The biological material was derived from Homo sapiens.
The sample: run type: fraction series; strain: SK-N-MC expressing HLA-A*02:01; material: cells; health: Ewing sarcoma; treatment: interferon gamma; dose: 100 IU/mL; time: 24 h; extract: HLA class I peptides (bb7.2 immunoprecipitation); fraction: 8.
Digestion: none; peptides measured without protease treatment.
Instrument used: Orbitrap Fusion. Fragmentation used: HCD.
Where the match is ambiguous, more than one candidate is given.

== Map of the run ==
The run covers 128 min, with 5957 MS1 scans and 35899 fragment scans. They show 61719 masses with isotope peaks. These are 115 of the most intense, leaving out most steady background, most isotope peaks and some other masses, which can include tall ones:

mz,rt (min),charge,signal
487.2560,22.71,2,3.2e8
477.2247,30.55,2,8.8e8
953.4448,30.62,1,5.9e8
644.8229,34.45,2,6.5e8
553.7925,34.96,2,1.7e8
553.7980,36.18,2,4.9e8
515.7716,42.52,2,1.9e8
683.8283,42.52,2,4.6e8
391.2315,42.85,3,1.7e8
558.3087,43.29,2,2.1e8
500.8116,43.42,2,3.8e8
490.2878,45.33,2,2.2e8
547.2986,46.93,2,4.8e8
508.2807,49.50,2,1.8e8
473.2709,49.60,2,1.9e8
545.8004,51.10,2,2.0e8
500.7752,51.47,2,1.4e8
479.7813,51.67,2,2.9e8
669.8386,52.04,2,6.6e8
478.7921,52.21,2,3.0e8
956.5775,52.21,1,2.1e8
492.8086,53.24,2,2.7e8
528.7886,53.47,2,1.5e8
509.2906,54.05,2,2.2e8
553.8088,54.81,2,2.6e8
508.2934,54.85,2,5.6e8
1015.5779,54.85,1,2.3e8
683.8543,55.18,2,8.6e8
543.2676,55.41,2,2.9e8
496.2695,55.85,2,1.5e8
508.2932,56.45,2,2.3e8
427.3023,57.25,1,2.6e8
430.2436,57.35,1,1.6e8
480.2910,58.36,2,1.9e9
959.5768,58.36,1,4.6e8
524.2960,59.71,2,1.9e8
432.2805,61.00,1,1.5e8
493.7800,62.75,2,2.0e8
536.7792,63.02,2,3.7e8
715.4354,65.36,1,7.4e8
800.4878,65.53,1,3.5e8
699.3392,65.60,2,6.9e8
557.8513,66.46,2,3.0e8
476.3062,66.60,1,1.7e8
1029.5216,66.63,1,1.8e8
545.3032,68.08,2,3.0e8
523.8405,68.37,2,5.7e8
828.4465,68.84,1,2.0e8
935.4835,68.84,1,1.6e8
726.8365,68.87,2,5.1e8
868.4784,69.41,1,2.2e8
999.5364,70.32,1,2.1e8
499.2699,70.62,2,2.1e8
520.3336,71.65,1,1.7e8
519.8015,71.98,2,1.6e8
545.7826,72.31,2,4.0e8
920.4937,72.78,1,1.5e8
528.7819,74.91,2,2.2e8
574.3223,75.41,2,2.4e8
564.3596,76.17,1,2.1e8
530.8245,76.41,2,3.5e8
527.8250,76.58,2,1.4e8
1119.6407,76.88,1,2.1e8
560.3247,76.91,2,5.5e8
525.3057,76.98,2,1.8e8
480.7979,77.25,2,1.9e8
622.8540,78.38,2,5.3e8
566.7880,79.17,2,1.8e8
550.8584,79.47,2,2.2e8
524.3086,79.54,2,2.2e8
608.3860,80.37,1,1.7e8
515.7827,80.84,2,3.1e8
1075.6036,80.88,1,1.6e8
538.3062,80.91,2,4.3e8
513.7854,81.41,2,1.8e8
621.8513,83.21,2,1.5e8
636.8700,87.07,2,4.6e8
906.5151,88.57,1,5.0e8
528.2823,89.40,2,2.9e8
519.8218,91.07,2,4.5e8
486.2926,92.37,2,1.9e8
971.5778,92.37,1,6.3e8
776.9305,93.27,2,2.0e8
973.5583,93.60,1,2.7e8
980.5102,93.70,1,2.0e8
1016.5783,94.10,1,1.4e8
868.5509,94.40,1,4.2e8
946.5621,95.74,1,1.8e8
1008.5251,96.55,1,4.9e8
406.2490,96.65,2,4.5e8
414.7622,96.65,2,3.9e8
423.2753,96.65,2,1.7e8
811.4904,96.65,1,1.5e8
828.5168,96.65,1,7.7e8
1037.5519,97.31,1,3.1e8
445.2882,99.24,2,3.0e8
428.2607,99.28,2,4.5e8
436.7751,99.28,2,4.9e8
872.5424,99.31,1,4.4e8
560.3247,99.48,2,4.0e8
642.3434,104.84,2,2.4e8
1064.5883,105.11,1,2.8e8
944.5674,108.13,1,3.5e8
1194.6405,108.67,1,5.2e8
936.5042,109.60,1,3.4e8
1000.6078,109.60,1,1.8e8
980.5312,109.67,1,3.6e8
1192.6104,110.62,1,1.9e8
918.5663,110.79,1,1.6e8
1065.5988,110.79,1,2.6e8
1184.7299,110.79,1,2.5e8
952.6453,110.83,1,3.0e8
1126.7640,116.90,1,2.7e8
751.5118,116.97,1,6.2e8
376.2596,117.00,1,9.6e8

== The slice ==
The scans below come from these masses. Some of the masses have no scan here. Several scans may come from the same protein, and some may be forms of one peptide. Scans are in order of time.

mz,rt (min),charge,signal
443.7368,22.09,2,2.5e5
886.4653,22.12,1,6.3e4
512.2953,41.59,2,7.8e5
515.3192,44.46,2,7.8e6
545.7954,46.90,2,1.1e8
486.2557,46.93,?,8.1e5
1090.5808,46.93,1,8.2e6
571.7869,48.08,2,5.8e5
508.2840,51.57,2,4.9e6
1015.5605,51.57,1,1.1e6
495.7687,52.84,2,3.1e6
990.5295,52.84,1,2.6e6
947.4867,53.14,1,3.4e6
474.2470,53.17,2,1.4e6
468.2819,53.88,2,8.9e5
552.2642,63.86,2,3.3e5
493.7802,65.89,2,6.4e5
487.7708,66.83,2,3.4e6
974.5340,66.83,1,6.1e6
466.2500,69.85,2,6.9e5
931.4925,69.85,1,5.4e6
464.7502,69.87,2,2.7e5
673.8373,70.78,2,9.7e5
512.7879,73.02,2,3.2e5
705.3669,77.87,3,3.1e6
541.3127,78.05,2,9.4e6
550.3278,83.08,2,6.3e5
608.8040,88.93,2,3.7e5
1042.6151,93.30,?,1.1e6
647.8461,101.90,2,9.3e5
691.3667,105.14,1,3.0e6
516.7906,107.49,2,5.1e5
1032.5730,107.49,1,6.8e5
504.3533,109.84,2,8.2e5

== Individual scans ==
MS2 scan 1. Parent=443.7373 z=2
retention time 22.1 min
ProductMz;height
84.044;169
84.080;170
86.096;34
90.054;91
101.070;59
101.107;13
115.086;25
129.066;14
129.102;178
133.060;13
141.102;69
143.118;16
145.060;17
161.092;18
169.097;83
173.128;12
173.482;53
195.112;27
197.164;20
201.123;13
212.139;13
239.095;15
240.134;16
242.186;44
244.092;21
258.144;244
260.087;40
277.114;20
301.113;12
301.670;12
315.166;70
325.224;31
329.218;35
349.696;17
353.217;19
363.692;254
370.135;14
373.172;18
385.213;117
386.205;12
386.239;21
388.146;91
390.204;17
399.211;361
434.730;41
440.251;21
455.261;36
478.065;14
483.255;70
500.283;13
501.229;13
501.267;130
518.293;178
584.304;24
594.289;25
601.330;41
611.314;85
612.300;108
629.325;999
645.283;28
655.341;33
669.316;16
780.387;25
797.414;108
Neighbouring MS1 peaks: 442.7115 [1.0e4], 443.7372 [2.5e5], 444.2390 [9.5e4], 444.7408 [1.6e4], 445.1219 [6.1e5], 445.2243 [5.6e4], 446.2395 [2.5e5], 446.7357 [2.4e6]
ID: KLSGDQPAA, very strong, 99%
Peak annotations: 90.054 (y1), 161.092 (y2), 258.144 (y3), 386.205 (y4), 501.229 (y5), 645.283 (y7), 242.186 (b2), 329.218 (b3), 386.239 (b4), 501.267 (b5), 629.325 (b6), 315.166 (b6++), 363.692 (b7++), 797.414 (b8), 399.211 (b8++), 240.134 (y3-H2O), 483.255 (b5-H2O), 611.314 (b6-H2O), 612.300 (b6-NH3), 780.387 (b8-NH3), 390.204 (b8-H2O++), 101.107 (a1), 601.330 (a6), 434.730 (p-H2O++), 141.102 (int PA-CO), 145.060 (int SG), 169.097 (int PA), 173.128 (int LS-CO), 201.123 (int LS), 244.092 (int DQ), 260.087 (int SGD), 301.113 (int GDQ), 373.172 (int LSGD), 388.146 (int SGDQ), 84.044 (imm. Q-NH3), 84.080 (imm. K-NH3), 86.096 (imm. L/I), 101.070 (imm. Q)

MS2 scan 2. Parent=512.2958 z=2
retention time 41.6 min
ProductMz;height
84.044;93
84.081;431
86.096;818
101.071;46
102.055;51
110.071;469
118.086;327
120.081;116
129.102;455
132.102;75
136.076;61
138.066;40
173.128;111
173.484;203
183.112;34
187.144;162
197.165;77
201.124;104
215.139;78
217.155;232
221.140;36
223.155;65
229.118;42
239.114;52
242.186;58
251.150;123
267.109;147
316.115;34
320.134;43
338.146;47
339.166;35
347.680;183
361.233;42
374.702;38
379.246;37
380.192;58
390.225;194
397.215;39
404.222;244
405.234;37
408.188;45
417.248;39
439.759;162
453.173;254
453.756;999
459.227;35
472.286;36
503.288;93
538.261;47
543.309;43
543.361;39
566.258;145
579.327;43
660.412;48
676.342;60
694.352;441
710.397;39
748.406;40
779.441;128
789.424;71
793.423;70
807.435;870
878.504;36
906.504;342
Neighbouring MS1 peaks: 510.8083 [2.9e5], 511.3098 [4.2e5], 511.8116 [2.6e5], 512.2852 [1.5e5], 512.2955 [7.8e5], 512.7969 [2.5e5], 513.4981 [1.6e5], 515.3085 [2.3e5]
ID: KLHEADIVV, very strong, 99%
Peak annotations: 118.086 (y1), 217.155 (y2), 242.186 (b2), 379.246 (b3), 579.327 (b5), 694.352 (b6), 347.680 (b6++), 807.435 (b7), 404.222 (b7++), 906.504 (b8), 453.756 (b8++), 361.233 (b3-H2O), 676.342 (b6-H2O), 339.166 (b6-NH3++), 789.424 (b7-H2O), 779.441 (a7), 878.504 (a8), 503.288 (p-H2O++), 201.124 (int DI-CO), 223.155 (int LH-CO), 229.118 (int DI), 239.114 (int HE-CO), 251.150 (int LH), 267.109 (int HE), 316.115 (int EAD), 320.134 (int HEA-H2O), 338.146 (int HEA), 380.192 (int LHE), 453.173 (int HEAD), 84.044 (imm. E-H2O), 84.081 (imm. K-NH3), 86.096 (imm. L/I), 102.055 (imm. E), 110.071 (imm. H)

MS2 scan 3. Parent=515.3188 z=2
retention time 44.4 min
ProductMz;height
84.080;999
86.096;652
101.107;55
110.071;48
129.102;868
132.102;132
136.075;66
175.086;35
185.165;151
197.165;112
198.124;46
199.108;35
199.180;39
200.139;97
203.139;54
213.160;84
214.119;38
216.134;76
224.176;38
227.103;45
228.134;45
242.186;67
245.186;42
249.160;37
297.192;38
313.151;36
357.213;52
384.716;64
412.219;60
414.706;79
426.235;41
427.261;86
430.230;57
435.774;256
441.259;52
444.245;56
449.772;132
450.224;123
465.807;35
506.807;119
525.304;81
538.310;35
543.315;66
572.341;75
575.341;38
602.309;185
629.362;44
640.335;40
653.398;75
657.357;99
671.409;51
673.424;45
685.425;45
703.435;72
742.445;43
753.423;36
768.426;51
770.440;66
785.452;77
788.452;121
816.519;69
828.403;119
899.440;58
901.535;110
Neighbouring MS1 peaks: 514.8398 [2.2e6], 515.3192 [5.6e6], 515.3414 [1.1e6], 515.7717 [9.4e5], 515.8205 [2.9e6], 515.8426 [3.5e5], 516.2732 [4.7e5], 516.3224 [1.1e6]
ID: KLDSKVNII, very strong, 99%
Peak annotations: 132.102 (y1), 245.186 (y2), 673.424 (y6), 788.452 (y7), 901.535 (y8), 242.186 (b2), 357.213 (b3), 444.245 (b4), 572.341 (b5), 671.409 (b6), 785.452 (b7), 449.772 (b8++), 770.440 (y7-H2O), 224.176 (b2-H2O), 426.235 (b4-H2O), 653.398 (b6-H2O), 768.426 (b7-NH3), 384.716 (b7-NH3++), 441.259 (b8-NH3++), 101.107 (a1), 506.807 (p-NH3++), 430.230 (int DSKV), 84.080 (imm. K-NH3), 86.096 (imm. L/I)

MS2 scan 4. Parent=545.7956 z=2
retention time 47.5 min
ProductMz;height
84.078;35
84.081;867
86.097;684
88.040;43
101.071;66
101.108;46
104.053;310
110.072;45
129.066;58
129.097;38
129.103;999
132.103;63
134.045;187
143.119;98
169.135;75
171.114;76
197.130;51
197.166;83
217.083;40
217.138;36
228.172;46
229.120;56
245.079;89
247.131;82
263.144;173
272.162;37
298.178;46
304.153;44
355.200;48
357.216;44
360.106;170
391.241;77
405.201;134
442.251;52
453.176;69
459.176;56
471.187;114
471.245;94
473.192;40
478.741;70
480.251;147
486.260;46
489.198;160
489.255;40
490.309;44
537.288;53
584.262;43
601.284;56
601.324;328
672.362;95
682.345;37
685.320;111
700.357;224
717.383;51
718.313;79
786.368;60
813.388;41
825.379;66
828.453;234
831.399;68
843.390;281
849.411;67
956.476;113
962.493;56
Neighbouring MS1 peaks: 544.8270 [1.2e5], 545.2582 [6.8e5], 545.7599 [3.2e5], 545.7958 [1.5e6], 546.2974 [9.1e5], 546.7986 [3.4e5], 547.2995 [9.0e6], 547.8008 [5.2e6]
ID: KLDEDVKMI, very strong, 99%
Peak annotations: 132.103 (y1), 263.144 (y2), 391.241 (y3), 490.309 (y4), 849.411 (y7), 962.493 (y8), 357.216 (b3), 486.260 (b4), 601.284 (b5), 700.357 (b6), 828.453 (b7), 480.251 (b8++), 831.399 (y7-H2O), 584.262 (b5-NH3), 682.345 (b6-H2O), 471.245 (b8-H2O++), 101.108 (a1), 672.362 (a6), 537.288 (p-NH3++), 360.106 (int DED), 459.176 (int DEDV), 473.192 (int LDED), 84.081 (imm. K-NH3), 86.097 (imm. L/I), 88.040 (imm. D), 104.053 (imm. M)

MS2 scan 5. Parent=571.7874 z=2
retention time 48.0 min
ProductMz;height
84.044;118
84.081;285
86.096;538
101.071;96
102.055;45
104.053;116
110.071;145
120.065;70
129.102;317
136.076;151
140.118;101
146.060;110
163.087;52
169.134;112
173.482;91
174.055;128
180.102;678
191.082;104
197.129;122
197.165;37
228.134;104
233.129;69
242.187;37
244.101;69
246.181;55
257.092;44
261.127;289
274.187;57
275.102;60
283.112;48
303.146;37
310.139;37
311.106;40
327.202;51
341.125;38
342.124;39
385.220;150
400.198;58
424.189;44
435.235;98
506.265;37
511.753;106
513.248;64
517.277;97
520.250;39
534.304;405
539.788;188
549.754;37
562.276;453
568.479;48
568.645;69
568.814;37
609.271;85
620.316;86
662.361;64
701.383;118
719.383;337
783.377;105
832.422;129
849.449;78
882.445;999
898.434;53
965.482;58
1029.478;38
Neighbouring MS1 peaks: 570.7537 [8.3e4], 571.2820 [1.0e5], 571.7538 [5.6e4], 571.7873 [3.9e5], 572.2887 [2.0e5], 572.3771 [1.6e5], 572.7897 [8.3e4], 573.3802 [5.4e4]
ID: LM(ox)YGQPYRV, very strong, 99%
Peak annotations: 274.187 (y2), 534.304 (y4), 662.361 (y5), 719.383 (y6), 882.445 (y7), 1029.478 (y8), 261.127 (b2), 424.189 (b3), 609.271 (b5), 513.248 (b8++), 517.277 (y4-NH3), 965.482 (y8-CH4SO), 197.129 (b2-CH4SO), 233.129 (a2), 539.788 (p-CH4SO++), 84.044 (imm. Q-NH3), 86.096 (imm. L/I), 101.071 (imm. Q), 104.053 (imm. M), 136.076 (imm. Y)

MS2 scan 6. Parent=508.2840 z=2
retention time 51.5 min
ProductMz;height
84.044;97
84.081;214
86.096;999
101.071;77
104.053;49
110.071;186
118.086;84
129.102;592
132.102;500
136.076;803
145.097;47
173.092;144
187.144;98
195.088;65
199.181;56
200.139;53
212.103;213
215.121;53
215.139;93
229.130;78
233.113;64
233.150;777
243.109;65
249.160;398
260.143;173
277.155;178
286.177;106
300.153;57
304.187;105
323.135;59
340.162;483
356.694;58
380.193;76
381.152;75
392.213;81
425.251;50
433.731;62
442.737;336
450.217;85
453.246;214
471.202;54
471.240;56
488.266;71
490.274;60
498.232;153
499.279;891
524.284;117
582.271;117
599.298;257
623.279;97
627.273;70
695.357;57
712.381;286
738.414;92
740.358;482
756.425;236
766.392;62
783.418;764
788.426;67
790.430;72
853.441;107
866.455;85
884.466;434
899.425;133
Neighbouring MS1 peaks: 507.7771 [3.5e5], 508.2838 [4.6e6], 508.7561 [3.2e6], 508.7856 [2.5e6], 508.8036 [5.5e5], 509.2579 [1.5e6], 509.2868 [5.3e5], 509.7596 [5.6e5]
ID: KMPNQIATL, very strong, 99%
Peak annotations: 132.102 (y1), 233.150 (y2), 304.187 (y3), 756.425 (y7), 260.143 (b2), 471.240 (b4), 599.298 (b5), 300.153 (b5++), 712.381 (b6), 356.694 (b6++), 783.418 (b7), 392.213 (b7++), 884.466 (b8), 442.737 (b8++), 215.139 (y2-H2O), 286.177 (y3-H2O), 738.414 (y7-H2O), 582.271 (b5-NH3), 695.357 (b6-NH3), 766.392 (b7-NH3), 866.455 (b8-H2O), 433.731 (b8-H2O++), 499.279 (p-H2O++), 145.097 (int AT-CO), 173.092 (int AT), 212.103 (int PN), 243.109 (int NQ), 340.162 (int PNQ), 453.246 (int PNQI), 471.202 (int MPNQ), 524.284 (int PNQIA), 84.044 (imm. Q-NH3), 84.081 (imm. K-NH3), 86.096 (imm. L/I), 101.071 (imm. Q), 104.053 (imm. M)

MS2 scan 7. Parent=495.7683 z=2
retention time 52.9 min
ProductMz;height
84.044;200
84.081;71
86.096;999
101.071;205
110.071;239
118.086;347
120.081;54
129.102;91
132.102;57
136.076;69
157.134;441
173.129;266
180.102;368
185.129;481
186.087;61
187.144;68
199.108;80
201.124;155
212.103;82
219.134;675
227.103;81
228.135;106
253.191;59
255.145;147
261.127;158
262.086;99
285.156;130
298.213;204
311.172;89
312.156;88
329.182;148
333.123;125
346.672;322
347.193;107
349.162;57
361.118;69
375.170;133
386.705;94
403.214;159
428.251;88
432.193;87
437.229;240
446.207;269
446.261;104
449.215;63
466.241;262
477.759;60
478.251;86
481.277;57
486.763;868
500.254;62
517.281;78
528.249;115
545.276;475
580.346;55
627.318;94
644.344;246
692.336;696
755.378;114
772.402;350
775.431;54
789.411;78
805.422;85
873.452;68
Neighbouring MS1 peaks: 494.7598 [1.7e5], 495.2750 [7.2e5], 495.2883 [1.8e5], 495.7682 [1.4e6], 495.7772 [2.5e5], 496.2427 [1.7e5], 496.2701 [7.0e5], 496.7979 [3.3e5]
ID: LM(ox)NAVVQTV, very strong, 99%
Peak annotations: 118.086 (y1), 219.134 (y2), 347.193 (y3), 446.261 (y4), 261.127 (b2), 375.170 (b3), 446.207 (b4), 545.276 (b5), 644.344 (b6), 772.402 (b7), 873.452 (b8), 201.124 (y2-H2O), 329.182 (y3-H2O), 428.251 (y4-H2O), 311.172 (b3-CH4SO), 481.277 (b5-CH4SO), 528.249 (b5-NH3), 580.346 (b6-CH4SO), 627.318 (b6-NH3), 755.378 (b7-NH3), 517.281 (a5), 486.763 (p-H2O++), 186.087 (int NA), 228.135 (int VQ), 262.086 (int M(ox)N), 285.156 (int NAV), 333.123 (int M(ox)NA), 432.193 (int M(ox)NAV), 84.044 (imm. Q-NH3), 86.096 (imm. L/I), 101.071 (imm. Q)
Probably mixed in: ALLPEPNHV [z=2] - 185.129 (b2), 255.145 (y2), 298.213 (b3), 466.241 (y4), 692.336 (y6), 805.422 (y7)

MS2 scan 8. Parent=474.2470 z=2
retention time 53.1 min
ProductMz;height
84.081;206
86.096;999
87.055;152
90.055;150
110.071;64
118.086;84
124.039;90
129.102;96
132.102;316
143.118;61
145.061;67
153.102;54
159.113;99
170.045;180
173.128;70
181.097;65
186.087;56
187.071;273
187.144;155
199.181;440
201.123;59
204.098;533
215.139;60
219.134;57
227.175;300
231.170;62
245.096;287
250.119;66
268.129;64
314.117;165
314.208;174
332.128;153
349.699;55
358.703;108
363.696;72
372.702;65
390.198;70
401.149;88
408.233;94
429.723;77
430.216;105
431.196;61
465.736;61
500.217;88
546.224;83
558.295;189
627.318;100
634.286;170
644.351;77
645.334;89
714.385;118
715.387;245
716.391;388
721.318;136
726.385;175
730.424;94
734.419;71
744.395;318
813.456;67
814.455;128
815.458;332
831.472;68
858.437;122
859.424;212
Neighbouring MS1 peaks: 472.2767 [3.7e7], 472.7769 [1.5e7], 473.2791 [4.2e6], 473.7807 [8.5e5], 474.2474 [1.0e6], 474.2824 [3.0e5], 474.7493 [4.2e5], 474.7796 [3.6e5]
ID: LLSPM(ox)SVNA, very strong, 99%
Peak annotations: 90.055 (y1), 204.098 (y2), 390.198 (y4), 634.286 (y6), 721.318 (y7), 227.175 (b2), 314.208 (b3), 558.295 (b5), 645.334 (b6), 744.395 (b7), 858.437 (b8), 186.087 (y2-H2O), 187.071 (y2-NH3), 627.318 (b6-H2O), 726.385 (b7-H2O), 199.181 (a2), 465.736 (p-NH3++), 173.128 (int LS-CO), 201.123 (int LS), 245.096 (int PM(ox)), 314.117 (int SPM(ox)-H2O), 332.128 (int SPM(ox)), 431.196 (int PM(ox)SV), 86.096 (imm. L/I), 87.055 (imm. N)

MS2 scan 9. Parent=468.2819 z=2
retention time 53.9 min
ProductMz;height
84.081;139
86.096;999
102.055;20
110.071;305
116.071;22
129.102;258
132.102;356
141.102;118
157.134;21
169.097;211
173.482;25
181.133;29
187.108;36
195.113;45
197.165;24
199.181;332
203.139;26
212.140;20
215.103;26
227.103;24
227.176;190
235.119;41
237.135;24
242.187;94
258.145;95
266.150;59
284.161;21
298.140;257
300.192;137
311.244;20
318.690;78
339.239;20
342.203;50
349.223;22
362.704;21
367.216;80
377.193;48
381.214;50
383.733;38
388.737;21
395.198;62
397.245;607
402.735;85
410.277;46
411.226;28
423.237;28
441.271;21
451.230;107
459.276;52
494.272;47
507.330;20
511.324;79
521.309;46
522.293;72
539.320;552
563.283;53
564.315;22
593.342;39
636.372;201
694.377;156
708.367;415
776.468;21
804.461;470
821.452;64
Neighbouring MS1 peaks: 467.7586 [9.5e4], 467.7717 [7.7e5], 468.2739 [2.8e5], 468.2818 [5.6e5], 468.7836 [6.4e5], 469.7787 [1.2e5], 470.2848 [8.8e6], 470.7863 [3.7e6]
ID: KLPAEPPAL, very strong, 99%
Peak annotations: 132.102 (y1), 203.139 (y2), 300.192 (y3), 397.245 (y4), 694.377 (y7), 242.187 (b2), 339.239 (b3), 410.277 (b4), 539.320 (b5), 636.372 (b6), 318.690 (b6++), 367.216 (b7++), 804.461 (b8), 402.735 (b8++), 521.309 (b5-H2O), 522.293 (b5-NH3), 311.244 (a3), 511.324 (a5), 776.468 (a8), 459.276 (p-H2O++), 141.102 (int PA-CO), 169.097 (int PA), 195.113 (int PP), 227.103 (int EP), 266.150 (int PPA), 298.140 (int PAE), 411.226 (int LPAE), 563.283 (int PAEPPA), 84.081 (imm. K-NH3), 86.096 (imm. L/I), 102.055 (imm. E)
Probably mixed in: LLDVVHPAA [z=2] - 227.176 (b2), 258.145 (y3), 342.203 (b3), 441.271 (b4), 494.272 (y5), 593.342 (y6), 708.367 (y7), 821.452 (y8)

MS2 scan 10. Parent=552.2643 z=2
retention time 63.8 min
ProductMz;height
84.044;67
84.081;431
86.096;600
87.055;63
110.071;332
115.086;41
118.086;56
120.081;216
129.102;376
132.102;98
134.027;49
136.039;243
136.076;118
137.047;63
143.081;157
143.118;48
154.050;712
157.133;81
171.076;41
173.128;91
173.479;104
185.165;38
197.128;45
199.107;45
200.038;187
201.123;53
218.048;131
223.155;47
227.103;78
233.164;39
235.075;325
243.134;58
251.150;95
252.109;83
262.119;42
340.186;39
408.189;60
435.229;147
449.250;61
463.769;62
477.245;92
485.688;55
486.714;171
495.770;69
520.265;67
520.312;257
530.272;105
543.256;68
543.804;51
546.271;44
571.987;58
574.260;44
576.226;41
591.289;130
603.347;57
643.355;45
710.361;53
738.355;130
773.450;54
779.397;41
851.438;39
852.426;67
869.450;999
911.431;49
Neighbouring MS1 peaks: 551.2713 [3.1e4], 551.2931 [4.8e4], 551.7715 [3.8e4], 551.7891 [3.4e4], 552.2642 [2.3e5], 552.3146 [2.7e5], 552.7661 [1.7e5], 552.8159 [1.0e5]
ID: SM(ox)PELHNFL, very strong, 99%
Peak annotations: 132.102 (y1), 530.272 (y4), 643.355 (y5), 869.450 (y7), 435.229 (y7++), 235.075 (b2), 486.714 (b8++), 851.438 (y7-H2O), 852.426 (y7-NH3), 171.076 (b2-CH4SO), 520.265 (p-CH4SO++), 543.256 (p-H2O++), 340.186 (int PEL), 477.245 (int PELH), 591.289 (int PELHN), 738.355 (int PELHNF), 84.044 (imm. E-H2O), 86.096 (imm. L/I), 87.055 (imm. N), 110.071 (imm. H), 120.081 (imm. F)

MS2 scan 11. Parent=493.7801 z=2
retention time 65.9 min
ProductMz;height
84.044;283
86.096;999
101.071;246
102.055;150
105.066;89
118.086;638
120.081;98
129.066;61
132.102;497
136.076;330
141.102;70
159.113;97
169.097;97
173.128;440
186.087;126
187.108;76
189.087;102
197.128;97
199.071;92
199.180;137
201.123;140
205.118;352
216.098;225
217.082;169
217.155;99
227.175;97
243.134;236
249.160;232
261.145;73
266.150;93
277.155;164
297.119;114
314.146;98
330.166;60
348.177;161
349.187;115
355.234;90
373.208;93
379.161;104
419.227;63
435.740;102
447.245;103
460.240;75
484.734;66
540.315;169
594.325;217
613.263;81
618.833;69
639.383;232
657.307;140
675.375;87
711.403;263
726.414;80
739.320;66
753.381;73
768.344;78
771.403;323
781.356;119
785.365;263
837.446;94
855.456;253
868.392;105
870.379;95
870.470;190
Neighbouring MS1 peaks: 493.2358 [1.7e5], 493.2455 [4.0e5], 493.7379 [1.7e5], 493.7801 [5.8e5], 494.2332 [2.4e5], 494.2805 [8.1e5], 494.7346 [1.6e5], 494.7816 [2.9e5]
ID: LLQGQVSEL, very strong, 99%
Peak annotations: 132.102 (y1), 261.145 (y2), 348.177 (y3), 447.245 (y4), 227.175 (b2), 355.234 (b3), 540.315 (b5), 639.383 (b6), 726.414 (b7), 855.456 (b8), 243.134 (y2-H2O), 330.166 (y3-H2O), 837.446 (b8-H2O), 199.180 (a2), 314.146 (int QGQ), 84.044 (imm. E-H2O), 86.096 (imm. L/I), 101.071 (imm. Q), 102.055 (imm. E)

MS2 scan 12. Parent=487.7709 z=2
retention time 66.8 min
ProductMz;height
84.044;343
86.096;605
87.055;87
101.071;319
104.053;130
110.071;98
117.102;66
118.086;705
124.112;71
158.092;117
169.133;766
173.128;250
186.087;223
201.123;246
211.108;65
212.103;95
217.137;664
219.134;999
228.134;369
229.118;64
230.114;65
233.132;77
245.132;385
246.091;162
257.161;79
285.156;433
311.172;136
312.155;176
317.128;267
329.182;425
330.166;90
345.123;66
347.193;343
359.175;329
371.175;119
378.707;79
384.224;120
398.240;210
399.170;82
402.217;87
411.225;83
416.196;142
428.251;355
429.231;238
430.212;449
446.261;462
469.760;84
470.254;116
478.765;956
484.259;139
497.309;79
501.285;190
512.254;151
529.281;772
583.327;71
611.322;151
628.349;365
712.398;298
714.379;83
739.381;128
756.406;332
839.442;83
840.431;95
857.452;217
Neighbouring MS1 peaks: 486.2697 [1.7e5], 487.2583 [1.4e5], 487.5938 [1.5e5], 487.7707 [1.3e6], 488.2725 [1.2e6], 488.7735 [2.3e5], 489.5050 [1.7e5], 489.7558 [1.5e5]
Against scan 7, this peptide measures about 15.99 Da lighter. Shared peaks include scan 7's y1, y2, y3 and y4. Shifted by that mass: scan 7's b2 to 245.132, b3 to 359.175, b4 to 430.212, b5 to 529.281, b6 to 628.349.
ID: LMNAVVQTV, very strong, 99%
Peak annotations: 118.086 (y1), 219.134 (y2), 347.193 (y3), 446.261 (y4), 245.132 (b2), 359.175 (b3), 430.212 (b4), 529.281 (b5), 628.349 (b6), 756.406 (b7), 857.452 (b8), 201.123 (y2-H2O), 329.182 (y3-H2O), 330.166 (y3-NH3), 428.251 (y4-H2O), 429.231 (y4-NH3), 712.398 (y7-H2O), 512.254 (b5-NH3), 611.322 (b6-NH3), 739.381 (b7-NH3), 839.442 (b8-H2O), 840.431 (b8-NH3), 217.137 (a2), 402.217 (a4), 501.285 (a5), 478.765 (p-H2O++), 158.092 (int NA-CO), 186.087 (int NA), 212.103 (int QT-H2O), 228.134 (int VQ), 230.114 (int QT), 246.091 (int MN), 285.156 (int NAV), 317.128 (int MNA), 384.224 (int NAVV), 398.240 (int AVVQ), 416.196 (int MNAV), 84.044 (imm. Q-NH3), 86.096 (imm. L/I), 87.055 (imm. N), 101.071 (imm. Q), 104.053 (imm. M)

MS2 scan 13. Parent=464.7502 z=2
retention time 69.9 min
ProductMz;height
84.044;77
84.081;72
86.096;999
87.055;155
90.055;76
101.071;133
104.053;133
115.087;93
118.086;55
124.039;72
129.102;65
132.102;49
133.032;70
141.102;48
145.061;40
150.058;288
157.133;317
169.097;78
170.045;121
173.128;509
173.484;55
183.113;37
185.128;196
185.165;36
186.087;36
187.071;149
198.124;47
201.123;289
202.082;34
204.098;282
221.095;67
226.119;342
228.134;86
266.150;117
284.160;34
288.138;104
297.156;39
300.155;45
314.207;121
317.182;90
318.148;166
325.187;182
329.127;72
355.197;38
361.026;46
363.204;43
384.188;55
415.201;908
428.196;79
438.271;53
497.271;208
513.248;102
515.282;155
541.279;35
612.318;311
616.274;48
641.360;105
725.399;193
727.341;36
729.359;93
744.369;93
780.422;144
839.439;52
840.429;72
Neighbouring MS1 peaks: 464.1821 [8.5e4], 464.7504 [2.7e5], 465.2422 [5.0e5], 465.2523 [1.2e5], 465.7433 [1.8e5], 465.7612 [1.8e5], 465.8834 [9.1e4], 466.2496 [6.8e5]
ID: ALCPQVINA, very strong, 99%
Peak annotations: 90.055 (y1), 204.098 (y2), 317.182 (y3), 641.360 (y6), 744.369 (y7), 185.128 (b2), 288.138 (b3), 513.248 (b5), 612.318 (b6), 725.399 (b7), 839.439 (b8), 186.087 (y2-H2O), 187.071 (y2-NH3), 300.155 (y3-NH3), 727.341 (y7-NH3), 840.429 (y8-NH3), 157.133 (a2), 325.187 (int PQV), 329.127 (int CPQ), 428.196 (int CPQV), 438.271 (int PQVI), 84.044 (imm. Q-NH3), 86.096 (imm. L/I), 87.055 (imm. N), 101.071 (imm. Q)
Probably mixed in: SLISNPPAM [z=2] - 150.058 (y1), 201.123 (b2), 221.095 (y2), 314.207 (b3), 318.148 (y3), 415.201 (y4), 515.282 (b5), 616.274 (y6), 729.359 (y7), 780.422 (b8)

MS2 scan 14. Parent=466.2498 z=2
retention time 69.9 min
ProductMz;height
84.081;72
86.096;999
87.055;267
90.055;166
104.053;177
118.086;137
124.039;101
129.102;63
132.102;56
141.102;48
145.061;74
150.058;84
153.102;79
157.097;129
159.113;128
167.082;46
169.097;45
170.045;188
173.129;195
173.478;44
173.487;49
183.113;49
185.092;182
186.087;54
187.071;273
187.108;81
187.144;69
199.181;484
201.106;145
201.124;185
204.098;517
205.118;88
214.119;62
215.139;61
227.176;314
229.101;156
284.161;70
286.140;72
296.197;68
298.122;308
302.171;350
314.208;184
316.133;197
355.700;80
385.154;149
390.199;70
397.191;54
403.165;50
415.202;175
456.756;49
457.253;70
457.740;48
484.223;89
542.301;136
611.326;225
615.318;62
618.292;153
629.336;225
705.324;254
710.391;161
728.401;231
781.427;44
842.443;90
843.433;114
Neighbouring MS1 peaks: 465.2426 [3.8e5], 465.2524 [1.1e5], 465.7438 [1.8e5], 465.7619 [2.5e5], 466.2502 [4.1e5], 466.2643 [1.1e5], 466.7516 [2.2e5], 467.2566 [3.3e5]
Relative to scan 8, the neutral mass is about 15.99 Da lighter. The peaks in common include that scan's b2, b3, y1, y2 and y4. Moved by the same mass: that scan's b5 to 542.301, b6 to 629.336, b7 to 728.401, b8 to 842.443, y6 to 618.292.
ID: LLSPMSVNA, very strong, 99%
Peak annotations: 90.055 (y1), 204.098 (y2), 390.199 (y4), 618.292 (y6), 705.324 (y7), 227.176 (b2), 314.208 (b3), 542.301 (b5), 629.336 (b6), 728.401 (b7), 842.443 (b8), 186.087 (y2-H2O), 187.071 (y2-NH3), 286.140 (y3-NH3), 296.197 (b3-H2O), 611.326 (b6-H2O), 710.391 (b7-H2O), 199.181 (a2), 457.740 (p-NH3++), 157.097 (int SP-CO), 159.113 (int SV-CO), 167.082 (int SP-H2O), 169.097 (int SV-H2O), 173.129 (int LS-CO), 183.113 (int LS-H2O), 185.092 (int SP), 187.108 (int SV), 201.106 (int PM-CO), 201.124 (int LS), 214.119 (int VN), 229.101 (int PM), 298.122 (int SPM-H2O), 316.133 (int SPM), 403.165 (int SPMS), 415.202 (int PMSV), 86.096 (imm. L/I), 87.055 (imm. N), 104.053 (imm. M)

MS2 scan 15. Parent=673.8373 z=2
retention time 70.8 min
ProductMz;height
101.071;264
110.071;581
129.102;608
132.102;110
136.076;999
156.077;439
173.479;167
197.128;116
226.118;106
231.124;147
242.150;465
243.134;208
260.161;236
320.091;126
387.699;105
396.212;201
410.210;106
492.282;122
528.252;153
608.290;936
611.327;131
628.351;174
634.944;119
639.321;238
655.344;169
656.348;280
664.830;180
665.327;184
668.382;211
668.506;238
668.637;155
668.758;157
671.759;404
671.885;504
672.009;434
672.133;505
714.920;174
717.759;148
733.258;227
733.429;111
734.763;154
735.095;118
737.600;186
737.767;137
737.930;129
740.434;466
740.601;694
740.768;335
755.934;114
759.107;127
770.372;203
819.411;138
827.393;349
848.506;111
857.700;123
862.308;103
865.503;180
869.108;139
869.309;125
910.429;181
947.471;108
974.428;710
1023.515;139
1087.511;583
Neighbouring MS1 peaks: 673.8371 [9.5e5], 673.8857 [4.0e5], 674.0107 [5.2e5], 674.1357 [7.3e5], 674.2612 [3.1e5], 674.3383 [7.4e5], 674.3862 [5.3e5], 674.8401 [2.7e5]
ID: KLSYYDGM(ox)IQL, very strong, 99%
Peak annotations: 132.102 (y1), 260.161 (y2), 492.282 (b4), 655.344 (b5), 770.372 (b6), 827.393 (b7), 974.428 (b8), 1087.511 (b9), 608.290 (b10++), 242.150 (y2-H2O), 243.134 (y2-NH3), 910.429 (b8-CH4SO), 1023.515 (b9-CH4SO), 664.830 (p-H2O++), 665.327 (p-NH3++), 320.091 (int DGM(ox)), 101.071 (imm. Q), 136.076 (imm. Y)

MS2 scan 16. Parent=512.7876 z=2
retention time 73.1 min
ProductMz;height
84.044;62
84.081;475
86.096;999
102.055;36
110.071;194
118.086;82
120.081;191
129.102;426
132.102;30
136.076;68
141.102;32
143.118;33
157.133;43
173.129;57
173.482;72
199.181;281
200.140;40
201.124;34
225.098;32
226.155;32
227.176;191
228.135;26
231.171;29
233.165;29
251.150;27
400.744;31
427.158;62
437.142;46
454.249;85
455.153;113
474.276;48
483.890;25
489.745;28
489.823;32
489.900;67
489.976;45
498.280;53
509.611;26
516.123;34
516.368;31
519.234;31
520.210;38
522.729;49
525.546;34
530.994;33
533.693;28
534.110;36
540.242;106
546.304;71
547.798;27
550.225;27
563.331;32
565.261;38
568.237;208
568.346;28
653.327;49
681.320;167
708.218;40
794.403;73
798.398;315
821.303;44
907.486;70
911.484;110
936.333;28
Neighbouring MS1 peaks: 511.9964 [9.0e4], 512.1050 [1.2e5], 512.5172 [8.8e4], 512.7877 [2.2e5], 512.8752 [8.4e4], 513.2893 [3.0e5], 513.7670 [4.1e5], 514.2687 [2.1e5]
ID: ILDDSHLLV, very strong, 99%
Peak annotations: 118.086 (y1), 231.171 (y2), 568.346 (y5), 798.398 (y7), 911.484 (y8), 227.176 (b2), 681.320 (b6), 794.403 (b7), 907.486 (b8), 454.249 (b8++), 199.181 (a2), 653.327 (a6), 225.098 (int SH), 251.150 (int HL), 455.153 (int DDSH), 86.096 (imm. L/I), 110.071 (imm. H)

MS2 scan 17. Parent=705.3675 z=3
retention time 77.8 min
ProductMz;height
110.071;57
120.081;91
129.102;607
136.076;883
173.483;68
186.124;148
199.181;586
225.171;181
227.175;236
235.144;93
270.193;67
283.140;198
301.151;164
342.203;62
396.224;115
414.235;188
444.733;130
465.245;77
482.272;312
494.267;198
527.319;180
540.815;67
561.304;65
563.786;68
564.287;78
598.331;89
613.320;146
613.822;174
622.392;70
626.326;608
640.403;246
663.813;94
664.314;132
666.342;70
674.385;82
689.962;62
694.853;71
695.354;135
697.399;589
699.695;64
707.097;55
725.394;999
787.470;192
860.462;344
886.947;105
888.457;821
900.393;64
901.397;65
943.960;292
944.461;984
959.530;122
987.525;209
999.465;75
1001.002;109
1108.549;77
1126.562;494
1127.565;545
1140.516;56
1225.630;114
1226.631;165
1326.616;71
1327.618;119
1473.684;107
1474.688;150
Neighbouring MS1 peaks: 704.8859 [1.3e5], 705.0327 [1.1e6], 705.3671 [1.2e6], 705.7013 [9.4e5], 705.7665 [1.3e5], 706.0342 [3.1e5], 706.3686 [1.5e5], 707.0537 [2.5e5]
ID: no reliable match

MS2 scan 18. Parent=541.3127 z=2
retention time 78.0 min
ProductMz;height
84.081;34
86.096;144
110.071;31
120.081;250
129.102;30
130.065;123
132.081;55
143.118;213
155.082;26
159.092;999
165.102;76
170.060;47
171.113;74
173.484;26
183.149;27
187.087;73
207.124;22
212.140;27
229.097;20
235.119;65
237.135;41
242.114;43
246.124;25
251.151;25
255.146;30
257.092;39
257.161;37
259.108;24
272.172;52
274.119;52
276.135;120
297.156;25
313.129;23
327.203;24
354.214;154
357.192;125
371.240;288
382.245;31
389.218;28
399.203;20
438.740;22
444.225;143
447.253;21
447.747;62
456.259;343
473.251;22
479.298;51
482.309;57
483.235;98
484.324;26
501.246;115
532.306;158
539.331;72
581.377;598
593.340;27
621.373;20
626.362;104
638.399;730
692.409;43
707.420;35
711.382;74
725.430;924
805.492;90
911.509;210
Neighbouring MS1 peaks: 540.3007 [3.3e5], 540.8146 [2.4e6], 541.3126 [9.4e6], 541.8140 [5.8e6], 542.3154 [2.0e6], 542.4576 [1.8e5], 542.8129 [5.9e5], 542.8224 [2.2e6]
ID: GLWSGPLPRV, very strong, 99%
Peak annotations: 371.240 (y3), 484.324 (y4), 581.377 (y5), 638.399 (y6), 725.430 (y7), 911.509 (y8), 456.259 (y8++), 171.113 (b2), 357.192 (b3), 444.225 (b4), 501.246 (b5), 711.382 (b7), 257.161 (y2-NH3), 354.214 (y3-NH3), 621.373 (y6-NH3), 707.420 (y7-H2O), 447.253 (y8-H2O++), 447.747 (y8-NH3++), 483.235 (b5-H2O), 143.118 (a2), 473.251 (a5), 532.306 (p-H2O++), 155.082 (int GP), 242.114 (int SGP), 246.124 (int WS-CO), 274.119 (int WS), 86.096 (imm. L/I), 159.092 (imm. W)
Probably mixed in: FQIVNPHLL [z=2] - 276.135 (b2), 382.245 (y3), 389.218 (b3), 479.298 (y4), 593.340 (y5), 692.409 (y6), 805.492 (y7)

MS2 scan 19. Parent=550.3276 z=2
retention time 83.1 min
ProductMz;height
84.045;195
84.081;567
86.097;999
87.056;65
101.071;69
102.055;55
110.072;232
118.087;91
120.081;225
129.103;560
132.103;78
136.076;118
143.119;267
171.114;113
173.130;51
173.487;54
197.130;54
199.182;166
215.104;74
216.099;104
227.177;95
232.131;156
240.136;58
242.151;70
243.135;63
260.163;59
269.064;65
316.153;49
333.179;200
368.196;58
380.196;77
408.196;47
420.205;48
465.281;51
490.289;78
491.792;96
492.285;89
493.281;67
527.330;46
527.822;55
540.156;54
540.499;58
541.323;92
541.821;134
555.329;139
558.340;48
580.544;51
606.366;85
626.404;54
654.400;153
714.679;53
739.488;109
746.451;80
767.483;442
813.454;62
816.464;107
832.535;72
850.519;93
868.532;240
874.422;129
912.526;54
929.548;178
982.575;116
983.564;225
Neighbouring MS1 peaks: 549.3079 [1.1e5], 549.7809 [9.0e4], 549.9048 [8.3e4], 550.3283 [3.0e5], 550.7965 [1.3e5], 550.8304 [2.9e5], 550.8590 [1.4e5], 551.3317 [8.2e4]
ID: GLLDRVITNV, very strong, 99%
Peak annotations: 118.087 (y1), 232.131 (y2), 333.179 (y3), 816.464 (y7), 929.548 (y8), 465.281 (y8++), 171.114 (b2), 555.329 (b5), 654.400 (b6), 767.483 (b7), 868.532 (b8), 982.575 (b9), 491.792 (b9++), 215.104 (y2-NH3), 316.153 (y3-NH3), 912.526 (y8-NH3), 850.519 (b8-H2O), 143.119 (a2), 626.404 (a6), 739.488 (a7), 541.323 (p-H2O++), 541.821 (p-NH3++), 199.182 (int LL-CO), 216.099 (int TN), 227.177 (int LL), 86.097 (imm. L/I), 87.056 (imm. N)

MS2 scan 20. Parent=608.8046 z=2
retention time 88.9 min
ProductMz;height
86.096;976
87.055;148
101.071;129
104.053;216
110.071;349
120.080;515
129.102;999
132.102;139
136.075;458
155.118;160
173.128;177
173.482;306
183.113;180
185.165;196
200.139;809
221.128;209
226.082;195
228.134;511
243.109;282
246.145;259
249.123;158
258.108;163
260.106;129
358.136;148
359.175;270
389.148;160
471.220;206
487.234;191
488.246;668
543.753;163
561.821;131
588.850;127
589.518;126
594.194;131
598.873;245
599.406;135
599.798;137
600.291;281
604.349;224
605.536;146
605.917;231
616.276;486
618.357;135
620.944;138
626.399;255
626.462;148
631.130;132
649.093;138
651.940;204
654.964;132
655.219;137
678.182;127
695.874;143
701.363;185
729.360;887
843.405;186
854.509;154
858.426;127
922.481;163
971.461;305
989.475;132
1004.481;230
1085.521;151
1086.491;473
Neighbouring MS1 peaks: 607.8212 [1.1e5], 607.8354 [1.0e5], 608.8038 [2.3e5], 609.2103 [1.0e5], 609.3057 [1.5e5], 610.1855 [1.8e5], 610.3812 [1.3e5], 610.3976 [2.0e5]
ID: NLMQEINQNL, very strong, 99%
Peak annotations: 132.102 (y1), 246.145 (y2), 488.246 (y4), 858.426 (y7), 989.475 (y8), 228.134 (b2), 359.175 (b3), 487.234 (b4), 616.276 (b5), 729.360 (b6), 843.405 (b7), 971.461 (b8), 471.220 (y4-NH3), 87.055 (a1), 200.139 (a2), 701.363 (a6), 599.798 (p-H2O++), 600.291 (p-NH3++), 243.109 (int NQ), 258.108 (int QE), 260.106 (int MQ), 389.148 (int MQE), 86.096 (imm. L/I), 101.071 (imm. Q), 104.053 (imm. M)

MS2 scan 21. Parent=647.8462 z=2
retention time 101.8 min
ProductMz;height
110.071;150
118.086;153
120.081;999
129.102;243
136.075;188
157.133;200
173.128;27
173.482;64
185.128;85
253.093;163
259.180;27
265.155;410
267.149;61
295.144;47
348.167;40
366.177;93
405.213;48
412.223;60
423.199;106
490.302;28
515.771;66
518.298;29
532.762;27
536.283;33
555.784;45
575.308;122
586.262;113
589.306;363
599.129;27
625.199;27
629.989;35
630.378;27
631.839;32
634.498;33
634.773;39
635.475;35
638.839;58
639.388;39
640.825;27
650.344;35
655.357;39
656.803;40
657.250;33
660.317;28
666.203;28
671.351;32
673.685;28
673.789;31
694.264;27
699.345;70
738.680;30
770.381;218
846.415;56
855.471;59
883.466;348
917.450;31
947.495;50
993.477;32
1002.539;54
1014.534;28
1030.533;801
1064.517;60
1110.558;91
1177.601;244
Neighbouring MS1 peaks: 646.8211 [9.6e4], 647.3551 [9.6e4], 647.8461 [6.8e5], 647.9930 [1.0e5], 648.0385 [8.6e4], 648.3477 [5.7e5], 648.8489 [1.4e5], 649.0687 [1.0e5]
ID: ALYGIHDIFFV, very strong, 99%
Peak annotations: 118.086 (y1), 265.155 (y2), 412.223 (y3), 947.495 (y8), 1110.558 (y9), 555.784 (y9++), 185.128 (b2), 405.213 (b4), 518.298 (b5), 655.357 (b6), 770.381 (b7), 883.466 (b8), 1030.533 (b9), 515.771 (b9++), 1177.601 (b10), 589.306 (b10++), 157.133 (a2), 490.302 (a5), 855.471 (a8), 1002.539 (a9), 638.839 (p-H2O++), 253.093 (int HD), 267.149 (int FF-CO), 295.144 (int FF), 366.177 (int IHD), 423.199 (int GIHD), 110.071 (imm. H), 120.081 (imm. F), 136.075 (imm. Y)

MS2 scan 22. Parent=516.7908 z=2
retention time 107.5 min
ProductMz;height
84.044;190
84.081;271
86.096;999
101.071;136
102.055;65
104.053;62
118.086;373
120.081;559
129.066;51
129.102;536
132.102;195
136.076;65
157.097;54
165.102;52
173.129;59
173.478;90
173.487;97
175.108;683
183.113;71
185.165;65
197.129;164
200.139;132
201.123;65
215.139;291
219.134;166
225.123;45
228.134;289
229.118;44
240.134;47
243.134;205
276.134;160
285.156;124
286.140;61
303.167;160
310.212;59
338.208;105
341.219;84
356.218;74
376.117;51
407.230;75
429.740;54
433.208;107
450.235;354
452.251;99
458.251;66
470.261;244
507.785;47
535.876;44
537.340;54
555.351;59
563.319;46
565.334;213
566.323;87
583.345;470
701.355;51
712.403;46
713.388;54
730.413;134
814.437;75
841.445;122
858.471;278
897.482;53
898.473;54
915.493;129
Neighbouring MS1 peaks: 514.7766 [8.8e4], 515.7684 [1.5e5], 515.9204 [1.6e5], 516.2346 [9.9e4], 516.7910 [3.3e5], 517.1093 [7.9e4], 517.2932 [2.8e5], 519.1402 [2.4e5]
ID: EILNIFQGV, very strong, 99%
Peak annotations: 118.086 (y1), 175.108 (y2), 303.167 (y3), 450.235 (y4), 563.319 (y5), 243.134 (b2), 356.218 (b3), 470.261 (b4), 583.345 (b5), 730.413 (b6), 858.471 (b7), 915.493 (b8), 157.097 (y2-H2O), 285.156 (y3-H2O), 286.140 (y3-NH3), 433.208 (y4-NH3), 225.123 (b2-H2O), 338.208 (b3-H2O), 452.251 (b4-H2O), 565.334 (b5-H2O), 566.323 (b5-NH3), 712.403 (b6-H2O), 713.388 (b6-NH3), 841.445 (b7-NH3), 897.482 (b8-H2O), 898.473 (b8-NH3), 102.055 (a1), 215.139 (a2), 555.351 (a5), 507.785 (p-H2O++), 200.139 (int LN-CO), 228.134 (int LN), 276.134 (int FQ), 341.219 (int ILN), 84.044 (imm. E-H2O), 86.096 (imm. L/I), 101.071 (imm. Q), 120.081 (imm. F)

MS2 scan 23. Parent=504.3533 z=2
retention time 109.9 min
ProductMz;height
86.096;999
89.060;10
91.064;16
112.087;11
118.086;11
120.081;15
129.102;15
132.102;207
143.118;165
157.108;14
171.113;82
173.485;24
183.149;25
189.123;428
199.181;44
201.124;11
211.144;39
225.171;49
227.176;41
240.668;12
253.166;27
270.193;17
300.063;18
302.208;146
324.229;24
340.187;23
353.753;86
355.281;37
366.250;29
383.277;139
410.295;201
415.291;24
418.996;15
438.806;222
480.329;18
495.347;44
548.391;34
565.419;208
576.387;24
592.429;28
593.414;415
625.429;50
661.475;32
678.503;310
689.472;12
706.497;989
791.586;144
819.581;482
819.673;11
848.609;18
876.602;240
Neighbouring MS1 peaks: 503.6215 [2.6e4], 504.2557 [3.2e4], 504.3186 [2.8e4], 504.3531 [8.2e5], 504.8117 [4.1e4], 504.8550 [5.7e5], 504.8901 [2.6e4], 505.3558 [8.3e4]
ID: RLLPLLLGL, very strong, 99%
Peak annotations: 132.102 (y1), 189.123 (y2), 302.208 (y3), 415.291 (y4), 625.429 (y6), 270.193 (b2), 383.277 (b3), 480.329 (b4), 240.668 (b4++), 593.414 (b5), 706.497 (b6), 353.753 (b6++), 819.581 (b7), 410.295 (b7++), 876.602 (b8), 438.806 (b8++), 171.113 (y2-H2O), 253.166 (b2-NH3), 366.250 (b3-NH3), 576.387 (b5-NH3), 689.472 (b6-NH3), 355.281 (a3), 565.419 (a5), 678.503 (a6), 791.586 (a7), 848.609 (a8), 495.347 (p-H2O++), 183.149 (int LP-CO), 199.181 (int LL-CO), 211.144 (int LP), 227.176 (int LL), 324.229 (int LLP), 86.096 (imm. L/I), 112.087 (imm. R-NH3)

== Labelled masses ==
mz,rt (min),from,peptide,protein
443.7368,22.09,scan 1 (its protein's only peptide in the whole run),KLSGDQPAA,TCOF1 (rests on one peptide)
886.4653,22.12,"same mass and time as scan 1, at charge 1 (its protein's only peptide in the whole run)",KLSGDQPAA,TCOF1 (rests on one peptide)
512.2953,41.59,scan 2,KLHEADIVV,MTHFD1L
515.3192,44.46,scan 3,KLDSKVNII,SEPTIN6 (or a close relative)
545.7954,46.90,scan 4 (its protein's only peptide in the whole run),KLDEDVKMI,NFYC (rests on one peptide)
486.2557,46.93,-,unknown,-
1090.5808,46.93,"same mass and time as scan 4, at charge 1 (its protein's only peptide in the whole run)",KLDEDVKMI,NFYC (rests on one peptide)
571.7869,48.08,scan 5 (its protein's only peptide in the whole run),LM(ox)YGQPYRV,BSCL2 (rests on one peptide)
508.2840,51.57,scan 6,KMPNQIATL,AQR
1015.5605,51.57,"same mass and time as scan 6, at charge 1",KMPNQIATL,AQR
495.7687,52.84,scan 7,LM(ox)NAVVQTV,CTNNA1 (or a close relative)
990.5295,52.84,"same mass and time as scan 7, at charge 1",LM(ox)NAVVQTV,CTNNA1 (or a close relative)
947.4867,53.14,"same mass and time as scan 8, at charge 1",LLSPM(ox)SVNA,CCT4
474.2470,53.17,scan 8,LLSPM(ox)SVNA,CCT4
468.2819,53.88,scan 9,KLPAEPPAL,AKAP1
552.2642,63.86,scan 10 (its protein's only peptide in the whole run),SM(ox)PELHNFL,RASSF1 (rests on one peptide)
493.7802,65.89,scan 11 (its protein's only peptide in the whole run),LLQGQVSEL,MRNIP (rests on one peptide)
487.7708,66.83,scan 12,LMNAVVQTV,CTNNA1 (or a close relative)
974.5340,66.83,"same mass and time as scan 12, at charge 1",LMNAVVQTV,CTNNA1 (or a close relative)
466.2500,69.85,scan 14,LLSPMSVNA,CCT4
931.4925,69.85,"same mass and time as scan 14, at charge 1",LLSPMSVNA,CCT4
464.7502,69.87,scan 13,ALCPQVINA,CTNNA1
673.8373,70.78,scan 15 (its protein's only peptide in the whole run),KLSYYDGM(ox)IQL,IGF2R (rests on one peptide)
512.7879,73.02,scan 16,ILDDSHLLV,AQR
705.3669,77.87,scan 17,unknown,-
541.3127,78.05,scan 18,GLWSGPLPRV,POP1
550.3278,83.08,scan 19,GLLDRVITNV,SLC9B2
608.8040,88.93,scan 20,NLMQEINQNL,MTHFD1L
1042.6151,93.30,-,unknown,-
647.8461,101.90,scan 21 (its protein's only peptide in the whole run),ALYGIHDIFFV,CCP110 (rests on one peptide)
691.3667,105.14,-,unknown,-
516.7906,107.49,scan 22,EILNIFQGV,INTS2
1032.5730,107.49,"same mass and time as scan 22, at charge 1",EILNIFQGV,INTS2
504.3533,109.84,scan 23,RLLPLLLGL,AP5B1

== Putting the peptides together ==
- Scans 2 and 20: 2 peptides of Monofunctional C1-tetrahydrofolate synthase, mitochondrial (MTHFD1L, Q6UB35). These scans cover residues 109-118 and 260-268 of its 978 residues.
- Scans 6 and 16: 2 peptides of RNA helicase aquarius (AQR, O60306). These scans cover residues 273-281 and 704-712 of its 1485 residues.
- Scans 7, 12 and 13: 2 peptides of Catenin alpha-1 (CTNNA1, P35221). These scans cover residues 459-467 and 825-833 of its 906 residues. 1 of the peptides could also come from a close relative.